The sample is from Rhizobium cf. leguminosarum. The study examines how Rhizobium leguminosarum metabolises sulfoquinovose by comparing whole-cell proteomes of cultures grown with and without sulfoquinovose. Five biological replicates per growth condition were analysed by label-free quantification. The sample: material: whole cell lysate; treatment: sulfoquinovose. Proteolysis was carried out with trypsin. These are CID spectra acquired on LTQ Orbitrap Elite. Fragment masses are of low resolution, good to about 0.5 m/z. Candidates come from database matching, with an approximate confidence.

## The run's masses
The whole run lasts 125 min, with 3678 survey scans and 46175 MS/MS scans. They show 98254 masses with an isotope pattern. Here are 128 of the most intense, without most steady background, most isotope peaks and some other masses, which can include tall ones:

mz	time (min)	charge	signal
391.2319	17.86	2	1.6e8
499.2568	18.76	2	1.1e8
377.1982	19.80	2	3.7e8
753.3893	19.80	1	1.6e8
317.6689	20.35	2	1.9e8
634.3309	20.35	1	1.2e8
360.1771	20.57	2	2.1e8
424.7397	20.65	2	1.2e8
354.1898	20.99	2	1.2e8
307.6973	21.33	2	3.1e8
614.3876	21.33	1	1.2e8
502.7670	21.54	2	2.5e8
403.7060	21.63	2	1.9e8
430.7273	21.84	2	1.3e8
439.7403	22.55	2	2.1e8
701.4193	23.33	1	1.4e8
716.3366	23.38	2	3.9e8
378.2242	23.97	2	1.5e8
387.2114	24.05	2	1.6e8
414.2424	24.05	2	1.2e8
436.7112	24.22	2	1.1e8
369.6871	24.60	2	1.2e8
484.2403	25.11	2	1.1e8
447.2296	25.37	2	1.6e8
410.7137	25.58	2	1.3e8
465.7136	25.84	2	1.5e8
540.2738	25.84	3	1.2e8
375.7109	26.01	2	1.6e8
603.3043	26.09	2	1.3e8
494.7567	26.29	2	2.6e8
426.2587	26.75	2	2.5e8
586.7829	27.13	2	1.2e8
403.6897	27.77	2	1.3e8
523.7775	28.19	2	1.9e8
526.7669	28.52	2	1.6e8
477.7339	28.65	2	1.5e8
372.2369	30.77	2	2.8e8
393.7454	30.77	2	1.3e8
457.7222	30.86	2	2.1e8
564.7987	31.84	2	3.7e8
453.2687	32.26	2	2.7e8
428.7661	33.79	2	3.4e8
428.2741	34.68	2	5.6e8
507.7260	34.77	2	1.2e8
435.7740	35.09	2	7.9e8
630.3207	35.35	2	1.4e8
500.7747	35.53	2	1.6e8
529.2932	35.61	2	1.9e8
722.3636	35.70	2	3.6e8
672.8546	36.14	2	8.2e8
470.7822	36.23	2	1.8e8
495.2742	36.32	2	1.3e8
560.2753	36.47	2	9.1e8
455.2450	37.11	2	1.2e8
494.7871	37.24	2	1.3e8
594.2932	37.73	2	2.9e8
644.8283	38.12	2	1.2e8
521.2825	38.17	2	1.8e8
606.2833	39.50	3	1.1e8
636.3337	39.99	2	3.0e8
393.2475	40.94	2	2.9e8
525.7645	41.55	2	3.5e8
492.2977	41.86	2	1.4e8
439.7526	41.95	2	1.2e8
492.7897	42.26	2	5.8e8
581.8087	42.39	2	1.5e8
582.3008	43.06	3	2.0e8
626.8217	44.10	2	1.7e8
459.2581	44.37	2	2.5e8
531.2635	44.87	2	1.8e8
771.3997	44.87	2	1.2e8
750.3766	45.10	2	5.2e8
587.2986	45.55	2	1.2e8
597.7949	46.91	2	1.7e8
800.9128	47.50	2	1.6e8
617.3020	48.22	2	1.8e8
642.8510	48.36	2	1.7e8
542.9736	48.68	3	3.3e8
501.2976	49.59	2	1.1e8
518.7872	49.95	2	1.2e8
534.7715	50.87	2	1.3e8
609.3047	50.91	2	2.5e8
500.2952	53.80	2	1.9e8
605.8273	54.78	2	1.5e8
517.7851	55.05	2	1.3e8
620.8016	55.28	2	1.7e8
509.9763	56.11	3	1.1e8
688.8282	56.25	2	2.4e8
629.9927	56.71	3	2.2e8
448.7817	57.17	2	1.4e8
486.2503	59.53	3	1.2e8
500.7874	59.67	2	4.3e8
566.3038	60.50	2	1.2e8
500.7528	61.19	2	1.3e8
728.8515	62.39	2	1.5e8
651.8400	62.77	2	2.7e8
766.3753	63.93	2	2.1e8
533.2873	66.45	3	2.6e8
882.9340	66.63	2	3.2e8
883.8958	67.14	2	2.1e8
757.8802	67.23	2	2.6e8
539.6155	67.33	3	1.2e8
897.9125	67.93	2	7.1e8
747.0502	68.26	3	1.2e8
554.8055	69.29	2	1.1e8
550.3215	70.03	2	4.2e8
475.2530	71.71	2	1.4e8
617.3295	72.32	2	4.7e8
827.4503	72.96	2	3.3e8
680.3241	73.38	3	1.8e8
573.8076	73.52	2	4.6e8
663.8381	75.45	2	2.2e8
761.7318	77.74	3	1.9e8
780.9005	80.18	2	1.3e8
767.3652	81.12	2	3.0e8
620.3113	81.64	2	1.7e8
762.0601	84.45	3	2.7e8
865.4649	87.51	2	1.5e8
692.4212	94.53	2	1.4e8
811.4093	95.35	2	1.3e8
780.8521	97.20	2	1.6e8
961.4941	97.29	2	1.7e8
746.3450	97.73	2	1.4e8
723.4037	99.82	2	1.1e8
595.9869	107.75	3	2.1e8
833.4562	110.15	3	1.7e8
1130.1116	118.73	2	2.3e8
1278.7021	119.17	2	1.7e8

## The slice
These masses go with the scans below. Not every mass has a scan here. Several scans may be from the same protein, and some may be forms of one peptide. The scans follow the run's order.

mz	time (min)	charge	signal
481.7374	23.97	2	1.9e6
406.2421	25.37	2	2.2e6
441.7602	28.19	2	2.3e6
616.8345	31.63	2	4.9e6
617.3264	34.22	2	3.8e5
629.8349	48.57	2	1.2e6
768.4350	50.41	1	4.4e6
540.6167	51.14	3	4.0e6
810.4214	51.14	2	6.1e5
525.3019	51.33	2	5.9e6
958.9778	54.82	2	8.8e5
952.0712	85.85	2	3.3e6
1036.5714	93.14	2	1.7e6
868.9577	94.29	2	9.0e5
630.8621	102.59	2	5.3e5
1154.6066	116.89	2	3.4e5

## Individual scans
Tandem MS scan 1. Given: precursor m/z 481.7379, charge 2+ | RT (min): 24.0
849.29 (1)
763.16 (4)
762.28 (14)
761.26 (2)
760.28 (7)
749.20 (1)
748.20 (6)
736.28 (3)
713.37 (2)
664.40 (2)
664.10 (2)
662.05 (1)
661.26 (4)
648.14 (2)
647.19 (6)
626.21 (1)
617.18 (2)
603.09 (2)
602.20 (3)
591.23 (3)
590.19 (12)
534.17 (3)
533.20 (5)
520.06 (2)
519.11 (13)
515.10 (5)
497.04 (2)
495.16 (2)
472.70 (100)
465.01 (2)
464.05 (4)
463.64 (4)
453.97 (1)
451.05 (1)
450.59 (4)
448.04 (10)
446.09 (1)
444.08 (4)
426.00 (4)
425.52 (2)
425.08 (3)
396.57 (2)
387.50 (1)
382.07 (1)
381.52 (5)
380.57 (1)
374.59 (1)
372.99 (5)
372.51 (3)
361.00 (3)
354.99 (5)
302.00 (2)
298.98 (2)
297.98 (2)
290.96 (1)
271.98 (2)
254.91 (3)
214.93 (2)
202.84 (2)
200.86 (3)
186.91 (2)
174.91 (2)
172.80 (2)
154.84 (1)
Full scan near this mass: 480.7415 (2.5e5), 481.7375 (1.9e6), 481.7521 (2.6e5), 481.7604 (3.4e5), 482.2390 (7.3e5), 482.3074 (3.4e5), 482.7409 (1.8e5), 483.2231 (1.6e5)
Leading candidate: AETAAASWR, high
Assignments:
y1: 174.91
b2: 200.86
b4-H2O: 354.99
y2: 361.00
b4: 372.99
y7²⁺: 381.52
b5-H2O: 426.00
b5: 444.08
y3: 448.04
precursor-H2O²⁺: 472.70
b6-H2O: 497.04
b6: 515.10
y4: 519.11
y4 M+1: 520.06
y5: 590.19
y5 M+1: 591.23
b7: 602.20
y6: 661.26
a8: 760.28
y7: 762.28
y7 M+1: 763.16

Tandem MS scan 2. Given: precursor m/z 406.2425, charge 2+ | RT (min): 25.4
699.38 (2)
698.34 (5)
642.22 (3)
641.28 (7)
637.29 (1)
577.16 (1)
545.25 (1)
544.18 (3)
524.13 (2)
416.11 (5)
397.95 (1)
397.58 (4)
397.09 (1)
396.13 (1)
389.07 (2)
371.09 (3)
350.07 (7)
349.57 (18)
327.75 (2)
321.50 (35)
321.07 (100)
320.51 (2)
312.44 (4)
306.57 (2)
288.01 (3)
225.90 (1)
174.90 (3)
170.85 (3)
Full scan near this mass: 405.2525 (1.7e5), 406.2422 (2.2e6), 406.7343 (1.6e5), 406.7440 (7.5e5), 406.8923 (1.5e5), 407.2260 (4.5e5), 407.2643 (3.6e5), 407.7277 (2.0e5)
Leading candidate: LGPQQLR, high
Assignments:
b2: 170.85
y1: 174.90
y2: 288.01
y5²⁺: 321.07
y6²⁺: 349.57
b4: 396.13
y3: 416.11
y4: 544.18
y5: 641.28
y5 M+1: 642.22
y6: 698.34
y6 M+1: 699.38

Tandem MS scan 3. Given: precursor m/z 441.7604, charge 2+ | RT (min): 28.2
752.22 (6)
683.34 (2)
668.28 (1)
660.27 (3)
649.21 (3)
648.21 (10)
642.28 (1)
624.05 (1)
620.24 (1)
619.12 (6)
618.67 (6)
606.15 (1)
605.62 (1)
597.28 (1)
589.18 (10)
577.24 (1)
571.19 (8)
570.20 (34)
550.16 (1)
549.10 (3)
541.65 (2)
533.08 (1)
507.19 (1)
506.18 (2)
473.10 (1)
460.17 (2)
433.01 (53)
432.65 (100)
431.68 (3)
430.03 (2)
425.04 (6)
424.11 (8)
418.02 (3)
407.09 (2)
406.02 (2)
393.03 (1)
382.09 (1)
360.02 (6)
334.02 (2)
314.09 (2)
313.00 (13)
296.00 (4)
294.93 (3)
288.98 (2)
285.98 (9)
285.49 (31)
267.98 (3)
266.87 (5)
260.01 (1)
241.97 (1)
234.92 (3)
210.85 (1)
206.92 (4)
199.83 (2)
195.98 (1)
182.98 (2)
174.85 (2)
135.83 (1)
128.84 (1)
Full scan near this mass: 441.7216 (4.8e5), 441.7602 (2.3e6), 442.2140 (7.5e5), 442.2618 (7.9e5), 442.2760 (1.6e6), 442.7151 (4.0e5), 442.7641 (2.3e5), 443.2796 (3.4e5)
Leading candidate: QAIPLANR, high
Assignments:
y1: 174.85
b2-NH3: 182.98
b2: 199.83
y5²⁺: 285.49
y2: 288.98
b3-H2O: 294.93
b3-NH3: 296.00
b3: 313.00
y3: 360.02
precursor-H2O²⁺: 432.65
b5-NH3: 506.18
y5: 570.20
y5 M+1: 571.19
y6: 683.34

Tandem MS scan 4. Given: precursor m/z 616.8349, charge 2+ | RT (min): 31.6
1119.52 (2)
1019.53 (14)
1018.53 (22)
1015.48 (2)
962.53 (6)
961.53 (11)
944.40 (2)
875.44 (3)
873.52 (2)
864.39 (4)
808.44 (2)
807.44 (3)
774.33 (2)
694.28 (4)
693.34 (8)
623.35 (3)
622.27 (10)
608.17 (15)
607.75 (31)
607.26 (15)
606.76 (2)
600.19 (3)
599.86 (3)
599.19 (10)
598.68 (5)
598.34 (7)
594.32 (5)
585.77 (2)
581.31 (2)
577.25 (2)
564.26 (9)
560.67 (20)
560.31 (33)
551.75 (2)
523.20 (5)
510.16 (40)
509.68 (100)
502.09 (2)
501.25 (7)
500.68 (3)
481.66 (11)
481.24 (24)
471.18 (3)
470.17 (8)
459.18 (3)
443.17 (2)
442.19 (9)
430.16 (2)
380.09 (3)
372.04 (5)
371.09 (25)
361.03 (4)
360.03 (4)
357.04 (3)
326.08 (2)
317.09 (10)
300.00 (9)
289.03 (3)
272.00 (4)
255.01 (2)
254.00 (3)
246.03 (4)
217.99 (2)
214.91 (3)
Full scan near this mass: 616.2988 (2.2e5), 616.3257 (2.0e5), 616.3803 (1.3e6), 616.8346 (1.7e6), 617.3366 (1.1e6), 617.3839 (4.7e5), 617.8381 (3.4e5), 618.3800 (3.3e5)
Leading candidate: ITGPGNAYVAAAK, high
Assignments:
y2: 217.99
b3-H2O: 254.00
y3: 289.03
y4: 360.03
y5-NH3: 442.19
y5-NH3 M+1: 443.17
y5: 459.18
y10²⁺: 481.24
y11²⁺: 509.68
b6-NH3: 523.20
y12²⁺: 560.31
b7-NH3: 594.32
precursor-H2O²⁺: 607.75
y6: 622.27
y6 M+1: 623.35
y7: 693.34
y7 M+1: 694.28
b8: 774.33
y8: 807.44
y8 M+1: 808.44
y9: 864.39
b9: 873.52
y10: 961.53
y10 M+1: 962.53
b11: 1015.48
y11: 1018.53
y11 M+1: 1019.53
y12: 1119.52

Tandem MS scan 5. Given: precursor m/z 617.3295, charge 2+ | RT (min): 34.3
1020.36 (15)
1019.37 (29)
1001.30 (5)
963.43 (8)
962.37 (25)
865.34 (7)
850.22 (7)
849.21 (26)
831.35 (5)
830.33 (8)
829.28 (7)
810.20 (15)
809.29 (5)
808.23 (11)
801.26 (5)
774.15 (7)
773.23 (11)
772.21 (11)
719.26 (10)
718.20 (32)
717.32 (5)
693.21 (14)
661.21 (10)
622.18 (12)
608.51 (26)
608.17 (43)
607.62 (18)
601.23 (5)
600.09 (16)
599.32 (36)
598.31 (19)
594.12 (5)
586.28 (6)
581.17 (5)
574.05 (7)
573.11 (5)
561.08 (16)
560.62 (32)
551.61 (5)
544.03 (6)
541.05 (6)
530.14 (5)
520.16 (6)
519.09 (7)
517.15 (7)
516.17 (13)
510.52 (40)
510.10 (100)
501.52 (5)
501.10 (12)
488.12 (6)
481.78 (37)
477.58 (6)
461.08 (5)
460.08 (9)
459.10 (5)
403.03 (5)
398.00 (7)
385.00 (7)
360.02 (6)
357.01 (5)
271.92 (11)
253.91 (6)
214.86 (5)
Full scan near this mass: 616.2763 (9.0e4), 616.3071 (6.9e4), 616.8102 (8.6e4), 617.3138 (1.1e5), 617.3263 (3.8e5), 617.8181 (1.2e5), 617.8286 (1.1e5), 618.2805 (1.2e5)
Relative to scan 4, the neutral mass is about 0.99 Da heavier. Recurring here: scan 4's y4, y5, y6, y7, y11²⁺ and y12²⁺.
Leading candidate: ITGPGN[Deamidated]AYVAAAK, high
Assignments:
b2: 214.86
b3-H2O: 253.91
b3: 271.92
y4: 360.02
a5: 398.00
y5: 459.10
y10²⁺: 481.78
y11²⁺: 510.10
b6: 541.05
y12²⁺: 560.62
b7-H2O: 594.12
precursor-H2O²⁺: 608.17
y6: 622.18
y7: 693.21
y8: 808.23
y8 M+1: 809.29
y9: 865.34
y10: 962.37
y10 M+1: 963.43
y11-H2O: 1001.30
y11: 1019.37
y11 M+1: 1020.36

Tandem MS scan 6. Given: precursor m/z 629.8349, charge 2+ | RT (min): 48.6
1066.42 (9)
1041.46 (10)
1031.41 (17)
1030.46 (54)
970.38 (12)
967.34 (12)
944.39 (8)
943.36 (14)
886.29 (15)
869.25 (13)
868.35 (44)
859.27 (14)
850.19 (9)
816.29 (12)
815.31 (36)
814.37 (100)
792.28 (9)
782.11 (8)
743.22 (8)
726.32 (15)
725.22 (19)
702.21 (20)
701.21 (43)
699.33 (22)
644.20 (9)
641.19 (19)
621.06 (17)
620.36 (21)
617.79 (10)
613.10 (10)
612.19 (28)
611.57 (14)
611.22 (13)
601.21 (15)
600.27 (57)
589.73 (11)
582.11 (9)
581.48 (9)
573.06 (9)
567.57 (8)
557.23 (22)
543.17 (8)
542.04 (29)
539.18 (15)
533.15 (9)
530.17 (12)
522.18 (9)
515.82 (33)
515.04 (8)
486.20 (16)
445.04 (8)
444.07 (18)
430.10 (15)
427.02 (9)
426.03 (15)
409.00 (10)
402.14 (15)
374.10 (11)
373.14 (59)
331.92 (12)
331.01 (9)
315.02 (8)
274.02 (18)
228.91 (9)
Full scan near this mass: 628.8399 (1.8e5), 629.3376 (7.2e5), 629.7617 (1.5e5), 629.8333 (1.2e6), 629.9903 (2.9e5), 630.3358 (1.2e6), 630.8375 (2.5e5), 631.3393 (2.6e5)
Leading candidate: EVSEDVNIVVR, high
Assignments:
b2: 228.91
y2: 274.02
y3: 373.14
y3 M+1: 374.10
y4: 486.20
y9²⁺: 515.82
b5-H2O: 542.04
b5-H2O M+1: 543.17
y5: 600.27
y5 M+1: 601.21
b6-H2O: 641.19
y6: 699.33
y7: 814.37
y7 M+1: 815.31
b8-H2O: 868.35
b8: 886.29
y8: 943.36
y8 M+1: 944.39
b9-H2O: 967.34
y9: 1030.46
y9 M+1: 1031.41
b10-H2O: 1066.42

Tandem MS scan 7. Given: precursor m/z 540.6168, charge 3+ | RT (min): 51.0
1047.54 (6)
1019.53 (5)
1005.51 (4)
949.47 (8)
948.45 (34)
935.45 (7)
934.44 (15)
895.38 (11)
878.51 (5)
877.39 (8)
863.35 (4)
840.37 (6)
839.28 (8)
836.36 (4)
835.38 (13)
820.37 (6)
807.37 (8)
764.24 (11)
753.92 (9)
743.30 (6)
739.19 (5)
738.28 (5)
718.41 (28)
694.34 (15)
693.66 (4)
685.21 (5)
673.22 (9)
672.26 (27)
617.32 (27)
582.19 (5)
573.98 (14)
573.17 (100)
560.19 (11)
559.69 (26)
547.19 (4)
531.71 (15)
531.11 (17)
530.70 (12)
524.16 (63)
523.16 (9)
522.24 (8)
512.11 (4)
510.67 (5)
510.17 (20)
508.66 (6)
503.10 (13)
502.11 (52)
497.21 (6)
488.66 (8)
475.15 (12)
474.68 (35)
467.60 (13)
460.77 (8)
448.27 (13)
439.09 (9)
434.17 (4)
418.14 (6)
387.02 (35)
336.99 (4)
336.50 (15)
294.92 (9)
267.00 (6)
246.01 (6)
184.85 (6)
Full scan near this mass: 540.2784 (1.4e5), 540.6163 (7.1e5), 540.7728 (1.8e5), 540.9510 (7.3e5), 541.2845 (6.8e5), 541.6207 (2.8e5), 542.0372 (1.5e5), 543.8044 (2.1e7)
Leading candidate: IAAEHLELAVADPDR, high
Assignments:
y6²⁺: 336.50
y3: 387.02
b8²⁺: 439.09
b9²⁺: 474.68
y4: 502.11
y4 M+1: 503.10
b5: 522.24
b10²⁺: 524.16
b11²⁺: 559.69
y5: 573.17
y5 M+1: 573.98
b12²⁺ or b6-H2O: 617.32
y6: 672.26
y6 M+1: 673.22
y13²⁺: 718.41
y7: 743.30
y14²⁺: 753.92
b7: 764.24
b8: 877.39
b8 M+1: 878.51
b9: 948.45
b9 M+1: 949.47
b10: 1047.54

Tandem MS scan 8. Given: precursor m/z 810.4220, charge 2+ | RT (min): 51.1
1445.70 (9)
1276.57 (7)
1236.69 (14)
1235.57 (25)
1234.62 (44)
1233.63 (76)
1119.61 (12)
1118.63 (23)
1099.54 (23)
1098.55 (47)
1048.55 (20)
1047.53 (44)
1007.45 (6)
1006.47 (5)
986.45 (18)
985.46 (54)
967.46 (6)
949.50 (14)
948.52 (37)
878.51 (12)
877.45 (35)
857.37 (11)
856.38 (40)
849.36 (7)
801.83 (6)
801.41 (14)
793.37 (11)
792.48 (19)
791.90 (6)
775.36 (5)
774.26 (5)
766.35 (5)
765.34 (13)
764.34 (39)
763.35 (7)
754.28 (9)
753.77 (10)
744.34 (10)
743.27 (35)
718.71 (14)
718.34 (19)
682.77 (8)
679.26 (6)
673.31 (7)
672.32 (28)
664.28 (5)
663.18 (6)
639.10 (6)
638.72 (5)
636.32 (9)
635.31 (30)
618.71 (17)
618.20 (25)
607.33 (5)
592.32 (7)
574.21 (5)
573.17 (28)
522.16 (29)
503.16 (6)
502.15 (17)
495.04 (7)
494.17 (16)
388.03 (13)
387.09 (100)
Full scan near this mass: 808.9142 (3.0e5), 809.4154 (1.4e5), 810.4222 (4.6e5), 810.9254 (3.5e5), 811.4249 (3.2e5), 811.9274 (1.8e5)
Same neutral mass as scan 7, at another charge and at about the same time. Recurring here: that scan's b10, y3, y4, y5, y6, y7, y13²⁺ and y14²⁺.
Leading candidate: IAAEHLELAVADPDR, high
Assignments:
y3: 387.09
y3 M+1: 388.03
a5: 494.17
y4: 502.15
y4 M+1: 503.16
b5: 522.16
y5: 573.17
y5 M+1: 574.21
a6: 607.33
y11²⁺ or b6-NH3: 618.20
b6: 635.31
b6 M+1: 636.32
y6: 672.32
y6 M+1: 673.31
y12²⁺: 682.77
y13²⁺: 718.34
y7: 743.27
y7 M+1: 744.34
y14²⁺: 753.77
b7: 764.34
b7 M+1: 765.34
precursor-H2O²⁺: 801.41
a8: 849.36
y8: 856.38
y8 M+1: 857.37
b8: 877.45
b8 M+1: 878.51
b9: 948.52
b9 M+1: 949.50
y9-H2O: 967.46
y9: 985.46
y9 M+1: 986.45
b10: 1047.53
b10 M+1: 1048.55
y10: 1098.55
y10 M+1: 1099.54
b11: 1118.63
b11 M+1: 1119.61
b12: 1233.63
b12 M+1: 1234.62
y11: 1235.57
y11 M+1: 1236.69
b14: 1445.70

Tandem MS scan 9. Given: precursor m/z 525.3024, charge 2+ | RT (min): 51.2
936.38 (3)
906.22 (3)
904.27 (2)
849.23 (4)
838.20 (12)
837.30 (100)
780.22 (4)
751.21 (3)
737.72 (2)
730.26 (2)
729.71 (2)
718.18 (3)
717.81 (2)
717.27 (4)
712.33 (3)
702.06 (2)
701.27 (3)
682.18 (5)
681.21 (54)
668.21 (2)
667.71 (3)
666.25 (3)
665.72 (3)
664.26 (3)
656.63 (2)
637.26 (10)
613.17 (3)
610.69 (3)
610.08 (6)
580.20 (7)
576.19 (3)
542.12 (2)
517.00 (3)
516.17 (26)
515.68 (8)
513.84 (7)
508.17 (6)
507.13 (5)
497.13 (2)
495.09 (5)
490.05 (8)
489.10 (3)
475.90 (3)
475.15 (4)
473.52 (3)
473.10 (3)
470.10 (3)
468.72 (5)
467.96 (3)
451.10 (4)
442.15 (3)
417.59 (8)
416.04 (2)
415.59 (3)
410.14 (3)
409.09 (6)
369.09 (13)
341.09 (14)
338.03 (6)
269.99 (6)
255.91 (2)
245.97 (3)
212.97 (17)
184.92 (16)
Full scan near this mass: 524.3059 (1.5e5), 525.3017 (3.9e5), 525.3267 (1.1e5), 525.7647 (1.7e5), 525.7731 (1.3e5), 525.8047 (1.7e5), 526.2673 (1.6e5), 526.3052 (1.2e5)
Leading candidate: LVGVTEIYR, high
Assignments:
a2: 184.92
b2: 212.97
b3: 269.99
y2: 338.03
y5²⁺ or a4: 341.09
b4: 369.09
a5: 442.15
y3: 451.10
b5: 470.10
precursor-H2O²⁺: 516.17
y4: 580.20
y5: 681.21
y5 M+1: 682.18
b7: 712.33
y6: 780.22
y7: 837.30
y7 M+1: 838.20
y8: 936.38

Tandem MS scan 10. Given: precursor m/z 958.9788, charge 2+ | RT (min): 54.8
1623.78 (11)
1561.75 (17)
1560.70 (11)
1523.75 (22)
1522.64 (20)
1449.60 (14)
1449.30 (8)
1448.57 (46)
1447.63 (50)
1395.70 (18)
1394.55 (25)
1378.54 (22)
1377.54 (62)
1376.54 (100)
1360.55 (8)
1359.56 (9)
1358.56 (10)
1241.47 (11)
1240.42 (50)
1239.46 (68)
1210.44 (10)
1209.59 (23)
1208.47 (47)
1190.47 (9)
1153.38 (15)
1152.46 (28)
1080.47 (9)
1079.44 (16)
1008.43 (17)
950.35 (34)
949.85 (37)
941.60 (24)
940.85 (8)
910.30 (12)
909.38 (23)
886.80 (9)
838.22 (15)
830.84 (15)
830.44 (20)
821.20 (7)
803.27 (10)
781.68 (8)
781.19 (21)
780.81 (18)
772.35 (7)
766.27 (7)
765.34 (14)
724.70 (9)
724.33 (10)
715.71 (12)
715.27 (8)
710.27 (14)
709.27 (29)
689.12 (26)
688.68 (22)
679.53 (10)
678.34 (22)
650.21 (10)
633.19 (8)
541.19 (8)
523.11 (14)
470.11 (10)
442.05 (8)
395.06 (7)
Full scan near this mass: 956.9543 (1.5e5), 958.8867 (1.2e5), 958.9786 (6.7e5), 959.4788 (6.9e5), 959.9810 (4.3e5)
Leading candidate: none found

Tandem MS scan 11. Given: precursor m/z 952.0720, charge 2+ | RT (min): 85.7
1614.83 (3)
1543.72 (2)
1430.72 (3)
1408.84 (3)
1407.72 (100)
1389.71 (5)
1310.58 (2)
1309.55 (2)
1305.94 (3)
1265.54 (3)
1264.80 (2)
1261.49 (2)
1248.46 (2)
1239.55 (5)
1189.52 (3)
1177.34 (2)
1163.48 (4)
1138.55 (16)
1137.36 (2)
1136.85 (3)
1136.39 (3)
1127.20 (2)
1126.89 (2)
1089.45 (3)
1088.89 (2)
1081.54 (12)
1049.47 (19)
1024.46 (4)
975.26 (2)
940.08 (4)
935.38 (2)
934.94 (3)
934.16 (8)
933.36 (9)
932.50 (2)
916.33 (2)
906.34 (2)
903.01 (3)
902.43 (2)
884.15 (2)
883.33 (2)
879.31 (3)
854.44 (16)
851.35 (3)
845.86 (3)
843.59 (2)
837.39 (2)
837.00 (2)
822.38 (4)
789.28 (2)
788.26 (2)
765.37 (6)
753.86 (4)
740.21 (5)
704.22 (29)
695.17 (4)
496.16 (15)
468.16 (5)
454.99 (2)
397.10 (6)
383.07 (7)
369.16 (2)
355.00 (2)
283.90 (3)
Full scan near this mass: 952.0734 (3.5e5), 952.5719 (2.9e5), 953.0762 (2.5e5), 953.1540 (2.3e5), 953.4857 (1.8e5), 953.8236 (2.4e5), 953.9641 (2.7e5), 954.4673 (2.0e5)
Leading candidate: IVIAVPATGGAVNPAVLAAAK, high
Assignments:
a4: 369.16
b4: 397.10
a5: 468.16
b5: 496.16
y16²⁺: 704.22
y8: 740.21
y17²⁺: 753.86
b8: 765.37
b9: 822.38
y19²⁺: 845.86
a10: 851.35
y9: 854.44
b10: 879.31
b11-H2O: 932.50
b11-NH3: 933.36
y11: 1024.46
b12: 1049.47
y12: 1081.54
y13: 1138.55
b13: 1163.48
y14: 1239.55
y15: 1310.58
y16-H2O: 1389.71
y16: 1407.72
y16 M+1: 1408.84
b16: 1430.72
b17: 1543.72
b18: 1614.83

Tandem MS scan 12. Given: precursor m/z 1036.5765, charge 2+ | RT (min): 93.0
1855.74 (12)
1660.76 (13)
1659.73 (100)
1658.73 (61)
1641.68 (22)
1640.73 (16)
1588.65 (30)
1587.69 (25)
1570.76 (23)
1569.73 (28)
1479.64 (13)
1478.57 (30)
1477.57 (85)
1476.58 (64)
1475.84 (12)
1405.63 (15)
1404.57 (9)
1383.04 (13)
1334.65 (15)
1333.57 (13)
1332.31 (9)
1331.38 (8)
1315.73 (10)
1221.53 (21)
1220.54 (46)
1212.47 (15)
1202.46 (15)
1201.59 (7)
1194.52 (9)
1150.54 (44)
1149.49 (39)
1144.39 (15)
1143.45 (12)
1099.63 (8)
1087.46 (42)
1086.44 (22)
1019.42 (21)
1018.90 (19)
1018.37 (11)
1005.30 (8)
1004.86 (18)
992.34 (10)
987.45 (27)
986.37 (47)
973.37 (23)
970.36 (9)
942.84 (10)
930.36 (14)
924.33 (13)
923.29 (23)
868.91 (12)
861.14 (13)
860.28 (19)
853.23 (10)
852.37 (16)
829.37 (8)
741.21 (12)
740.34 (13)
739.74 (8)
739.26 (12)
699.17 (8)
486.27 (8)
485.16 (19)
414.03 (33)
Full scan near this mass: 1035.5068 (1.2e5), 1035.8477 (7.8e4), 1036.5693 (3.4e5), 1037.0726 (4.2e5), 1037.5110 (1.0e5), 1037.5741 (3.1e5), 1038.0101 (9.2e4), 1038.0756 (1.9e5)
Leading candidate: VGGAQAIAALAYGTETIAPVAK, high
Assignments:
y4: 414.03
y5: 485.16
y5 M+1: 486.27
y7: 699.17
b9: 739.26
b10: 852.37
b10 M+1: 853.23
b11: 923.29
b11 M+1: 924.33
y19²⁺: 930.36
y10: 986.37
y10 M+1: 987.45
b12: 1086.44
b13: 1143.45
y11: 1149.49
y12-H2O: 1202.46
y12: 1220.54
y12 M+1: 1221.53
y13: 1333.57
y14: 1404.57
b17-H2O: 1569.73
b17: 1587.69
y16: 1588.65
b18-H2O: 1640.73
b18-NH3: 1641.68
b18: 1658.73
y17: 1659.73
y17 M+1: 1660.76

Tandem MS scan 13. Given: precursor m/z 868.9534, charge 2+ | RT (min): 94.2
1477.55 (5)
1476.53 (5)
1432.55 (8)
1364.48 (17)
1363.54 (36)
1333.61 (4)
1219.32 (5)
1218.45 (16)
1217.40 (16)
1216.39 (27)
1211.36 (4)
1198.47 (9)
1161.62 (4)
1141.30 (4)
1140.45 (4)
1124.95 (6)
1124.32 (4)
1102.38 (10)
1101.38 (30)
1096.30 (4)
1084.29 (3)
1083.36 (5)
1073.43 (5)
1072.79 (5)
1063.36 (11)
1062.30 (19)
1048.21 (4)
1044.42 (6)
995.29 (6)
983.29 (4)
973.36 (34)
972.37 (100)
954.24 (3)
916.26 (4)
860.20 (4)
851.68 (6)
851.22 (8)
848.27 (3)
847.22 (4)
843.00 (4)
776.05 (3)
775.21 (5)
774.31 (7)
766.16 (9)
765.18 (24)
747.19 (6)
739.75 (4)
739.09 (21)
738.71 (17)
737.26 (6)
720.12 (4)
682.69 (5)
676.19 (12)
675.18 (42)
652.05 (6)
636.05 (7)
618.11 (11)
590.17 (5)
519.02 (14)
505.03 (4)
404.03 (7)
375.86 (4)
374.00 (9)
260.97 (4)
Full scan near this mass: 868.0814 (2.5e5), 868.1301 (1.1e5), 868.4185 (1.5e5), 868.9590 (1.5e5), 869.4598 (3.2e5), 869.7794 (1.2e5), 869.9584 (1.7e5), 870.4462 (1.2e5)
Leading candidate: LFIFDEPTVGVDVGTK, fairly high
Assignments:
b2: 260.97
b3: 374.00
y4: 404.03
y5: 519.02
b5-H2O or y6: 618.11
b5: 636.05
y7: 675.18
y7 M+1: 676.19
a6: 737.26
y14²⁺: 739.09
b6-H2O: 747.19
b6: 765.18
b6 M+1: 766.16
y8: 774.31
y10-H2O: 954.24
y10: 972.37
y10 M+1: 973.36
b9-H2O: 1044.42
b9: 1062.30
b9 M+1: 1063.36
y11-H2O: 1083.36
y11: 1101.38
y11 M+1: 1102.38
y12-H2O: 1198.47
y12: 1216.39
y12 M+1: 1217.40
b11: 1218.45
b11 M+1: 1219.32
b12: 1333.61
y13: 1363.54
y13 M+1: 1364.48
b13: 1432.55
y14: 1476.53
y14 M+1: 1477.55

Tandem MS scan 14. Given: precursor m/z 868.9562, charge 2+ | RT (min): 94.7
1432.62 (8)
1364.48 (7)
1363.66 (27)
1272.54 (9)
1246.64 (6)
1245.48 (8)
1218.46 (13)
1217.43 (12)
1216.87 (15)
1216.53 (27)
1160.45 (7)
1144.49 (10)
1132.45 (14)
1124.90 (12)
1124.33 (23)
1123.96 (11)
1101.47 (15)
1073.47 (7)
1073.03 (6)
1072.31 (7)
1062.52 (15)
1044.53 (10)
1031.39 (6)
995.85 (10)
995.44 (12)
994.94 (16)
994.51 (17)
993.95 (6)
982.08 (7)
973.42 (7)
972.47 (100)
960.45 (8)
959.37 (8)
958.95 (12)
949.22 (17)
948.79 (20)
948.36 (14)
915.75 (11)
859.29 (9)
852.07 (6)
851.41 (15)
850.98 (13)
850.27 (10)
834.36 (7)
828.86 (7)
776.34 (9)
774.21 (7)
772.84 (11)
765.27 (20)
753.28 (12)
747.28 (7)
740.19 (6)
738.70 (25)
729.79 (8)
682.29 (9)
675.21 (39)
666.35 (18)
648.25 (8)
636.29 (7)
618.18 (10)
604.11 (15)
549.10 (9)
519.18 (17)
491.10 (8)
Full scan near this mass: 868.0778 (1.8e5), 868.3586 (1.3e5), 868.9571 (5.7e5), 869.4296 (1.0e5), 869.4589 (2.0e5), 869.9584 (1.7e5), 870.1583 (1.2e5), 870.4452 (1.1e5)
The same precursor as scan 13 and at about the same time. The peaks in common include that scan's y5, y7, y8, y10, y11, y12, y13 and y14²⁺.
Leading candidate: LFIFDEPTVGVDVGTK, high
Assignments:
y5: 519.18
y6 or b5-H2O: 618.18
b5: 636.29
y7: 675.21
y13²⁺: 682.29
y14²⁺: 738.70
b6-H2O: 747.28
b6: 765.27
y8: 774.21
a7: 834.36
y10: 972.47
y10 M+1: 973.42
b9-H2O: 1044.53
b9: 1062.52
y11: 1101.47
y12: 1216.53
b11: 1218.46
y13: 1363.66
y13 M+1: 1364.48
b13: 1432.62

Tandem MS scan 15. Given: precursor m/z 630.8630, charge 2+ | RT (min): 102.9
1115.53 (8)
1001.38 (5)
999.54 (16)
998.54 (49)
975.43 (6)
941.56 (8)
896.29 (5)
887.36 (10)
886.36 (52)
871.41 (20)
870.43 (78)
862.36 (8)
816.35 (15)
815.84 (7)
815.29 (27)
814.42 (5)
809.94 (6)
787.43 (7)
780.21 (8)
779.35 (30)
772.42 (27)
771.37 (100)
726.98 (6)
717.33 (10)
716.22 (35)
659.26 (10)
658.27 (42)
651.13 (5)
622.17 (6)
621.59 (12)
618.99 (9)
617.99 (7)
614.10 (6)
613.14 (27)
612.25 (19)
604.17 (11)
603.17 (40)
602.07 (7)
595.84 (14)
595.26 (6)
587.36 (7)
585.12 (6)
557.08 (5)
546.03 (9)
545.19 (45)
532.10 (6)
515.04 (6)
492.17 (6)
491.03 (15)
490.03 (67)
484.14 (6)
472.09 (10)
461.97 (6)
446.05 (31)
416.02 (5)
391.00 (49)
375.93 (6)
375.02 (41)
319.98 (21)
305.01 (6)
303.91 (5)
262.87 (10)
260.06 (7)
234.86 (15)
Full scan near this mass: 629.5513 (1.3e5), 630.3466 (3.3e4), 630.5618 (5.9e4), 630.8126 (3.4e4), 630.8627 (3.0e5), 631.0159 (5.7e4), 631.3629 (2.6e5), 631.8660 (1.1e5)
Leading candidate: DFGAVILVADLK, high
Assignments:
a2: 234.86
y2: 260.06
b2: 262.87
b3: 319.98
y3: 375.02
y3 M+1: 375.93
b4: 391.00
y4: 446.05
b5-H2O: 472.09
b5: 490.03
b5 M+1: 491.03
y5: 545.19
y5 M+1: 546.03
b6-H2O: 585.12
b6: 603.17
b6 M+1: 604.17
precursor-H2O²⁺: 621.59
y6: 658.27
y6 M+1: 659.26
b7: 716.22
b7 M+1: 717.33
y7: 771.37
y7 M+1: 772.42
a8: 787.43
b8: 815.29
y8: 870.43
y8 M+1: 871.41
b9: 886.36
b9 M+1: 887.36
y9: 941.56
y10: 998.54
y10 M+1: 999.54
b10: 1001.38

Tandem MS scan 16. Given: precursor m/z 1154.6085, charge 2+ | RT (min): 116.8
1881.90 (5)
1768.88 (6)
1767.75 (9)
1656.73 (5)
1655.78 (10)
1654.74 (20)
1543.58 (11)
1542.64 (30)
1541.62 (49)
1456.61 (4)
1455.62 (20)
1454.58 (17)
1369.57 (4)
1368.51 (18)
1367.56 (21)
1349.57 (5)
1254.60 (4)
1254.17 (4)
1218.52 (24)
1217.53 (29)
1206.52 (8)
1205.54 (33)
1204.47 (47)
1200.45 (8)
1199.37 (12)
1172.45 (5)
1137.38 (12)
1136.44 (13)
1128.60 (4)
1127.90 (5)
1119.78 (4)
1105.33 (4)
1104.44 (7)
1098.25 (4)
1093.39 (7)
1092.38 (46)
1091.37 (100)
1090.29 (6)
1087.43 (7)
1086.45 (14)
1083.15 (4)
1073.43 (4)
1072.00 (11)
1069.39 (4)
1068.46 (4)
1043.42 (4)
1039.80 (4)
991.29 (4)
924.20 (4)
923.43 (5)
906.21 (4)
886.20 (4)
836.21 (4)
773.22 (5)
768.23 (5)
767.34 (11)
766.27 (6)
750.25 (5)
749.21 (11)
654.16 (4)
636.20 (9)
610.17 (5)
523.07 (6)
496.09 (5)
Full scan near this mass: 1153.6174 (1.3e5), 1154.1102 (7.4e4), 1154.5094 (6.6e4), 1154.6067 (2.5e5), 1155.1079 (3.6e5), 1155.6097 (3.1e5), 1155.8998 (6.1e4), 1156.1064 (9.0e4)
Leading candidate: EGAGIILISSYLPEVYELADR, fairly high
Assignments:
b6-H2O: 523.07
b7-H2O: 636.20
b7: 654.16
y6-NH3: 749.21
y6-NH3 M+1: 750.25
y6: 766.27
b8: 767.34
b8 M+1: 768.23
b9-H2O: 836.21
b10-H2O: 923.43
y9-H2O: 1073.43
b11-H2O: 1086.45
b11-H2O M+1: 1087.43
y9: 1091.37
y9 M+1: 1092.38
b11: 1104.44
b11 M+1: 1105.33
y10: 1204.47
y10 M+1: 1205.54
b12: 1217.53
b12 M+1: 1218.52
y11-H2O: 1349.57
y11: 1367.56
y11 M+1: 1368.51
y12: 1454.58
y12 M+1: 1455.62
y13: 1541.62
y14: 1654.74
y14 M+1: 1655.78
y15: 1767.75
y15 M+1: 1768.88

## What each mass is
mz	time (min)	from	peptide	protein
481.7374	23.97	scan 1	AETAAASWR	hisD
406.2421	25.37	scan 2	LGPQQLR	hisD
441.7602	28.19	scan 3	QAIPLANR	hisD
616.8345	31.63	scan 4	ITGPGNAYVAAAK	hisD
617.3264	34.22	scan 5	ITGPGN[Deamidated]AYVAAAK	hisD
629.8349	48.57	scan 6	EVSEDVNIVVR	hisD
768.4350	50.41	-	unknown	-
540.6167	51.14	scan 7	IAAEHLELAVADPDR	hisD
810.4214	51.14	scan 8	IAAEHLELAVADPDR	hisD
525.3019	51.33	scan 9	LVGVTEIYR	hisD
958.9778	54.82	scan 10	unknown	-
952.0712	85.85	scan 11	IVIAVPATGGAVNPAVLAAAK	hisD
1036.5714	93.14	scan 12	VGGAQAIAALAYGTETIAPVAK	hisD
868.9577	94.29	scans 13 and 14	LFIFDEPTVGVDVGTK	ATP-binding cassette domain-containing protein (A0A6P0BHU2)
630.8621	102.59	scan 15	DFGAVILVADLK	hisD
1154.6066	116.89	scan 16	EGAGIILISSYLPEVYELADR	ATP-binding cassette domain-containing protein (A0A6P0BHU2)

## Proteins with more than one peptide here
- Scans 1, 2, 3, 4, 5, 6, 7, 8, 9, 11, 12 and 15: 10 peptides of Histidinol dehydrogenase (hisD, A0A7Y2W5Z4, Rhizobium laguerreae). These scans cover residues 25-35, 157-221, 295-338 and 396-402 of its 432 residues.
- Scans 13, 14 and 16: 2 peptides of ATP-binding cassette domain-containing protein (GR204_31610, A0A6P0BHU2, Rhizobium leguminosarum). These scans cover residues 439-454 and 467-487 of its 517 residues.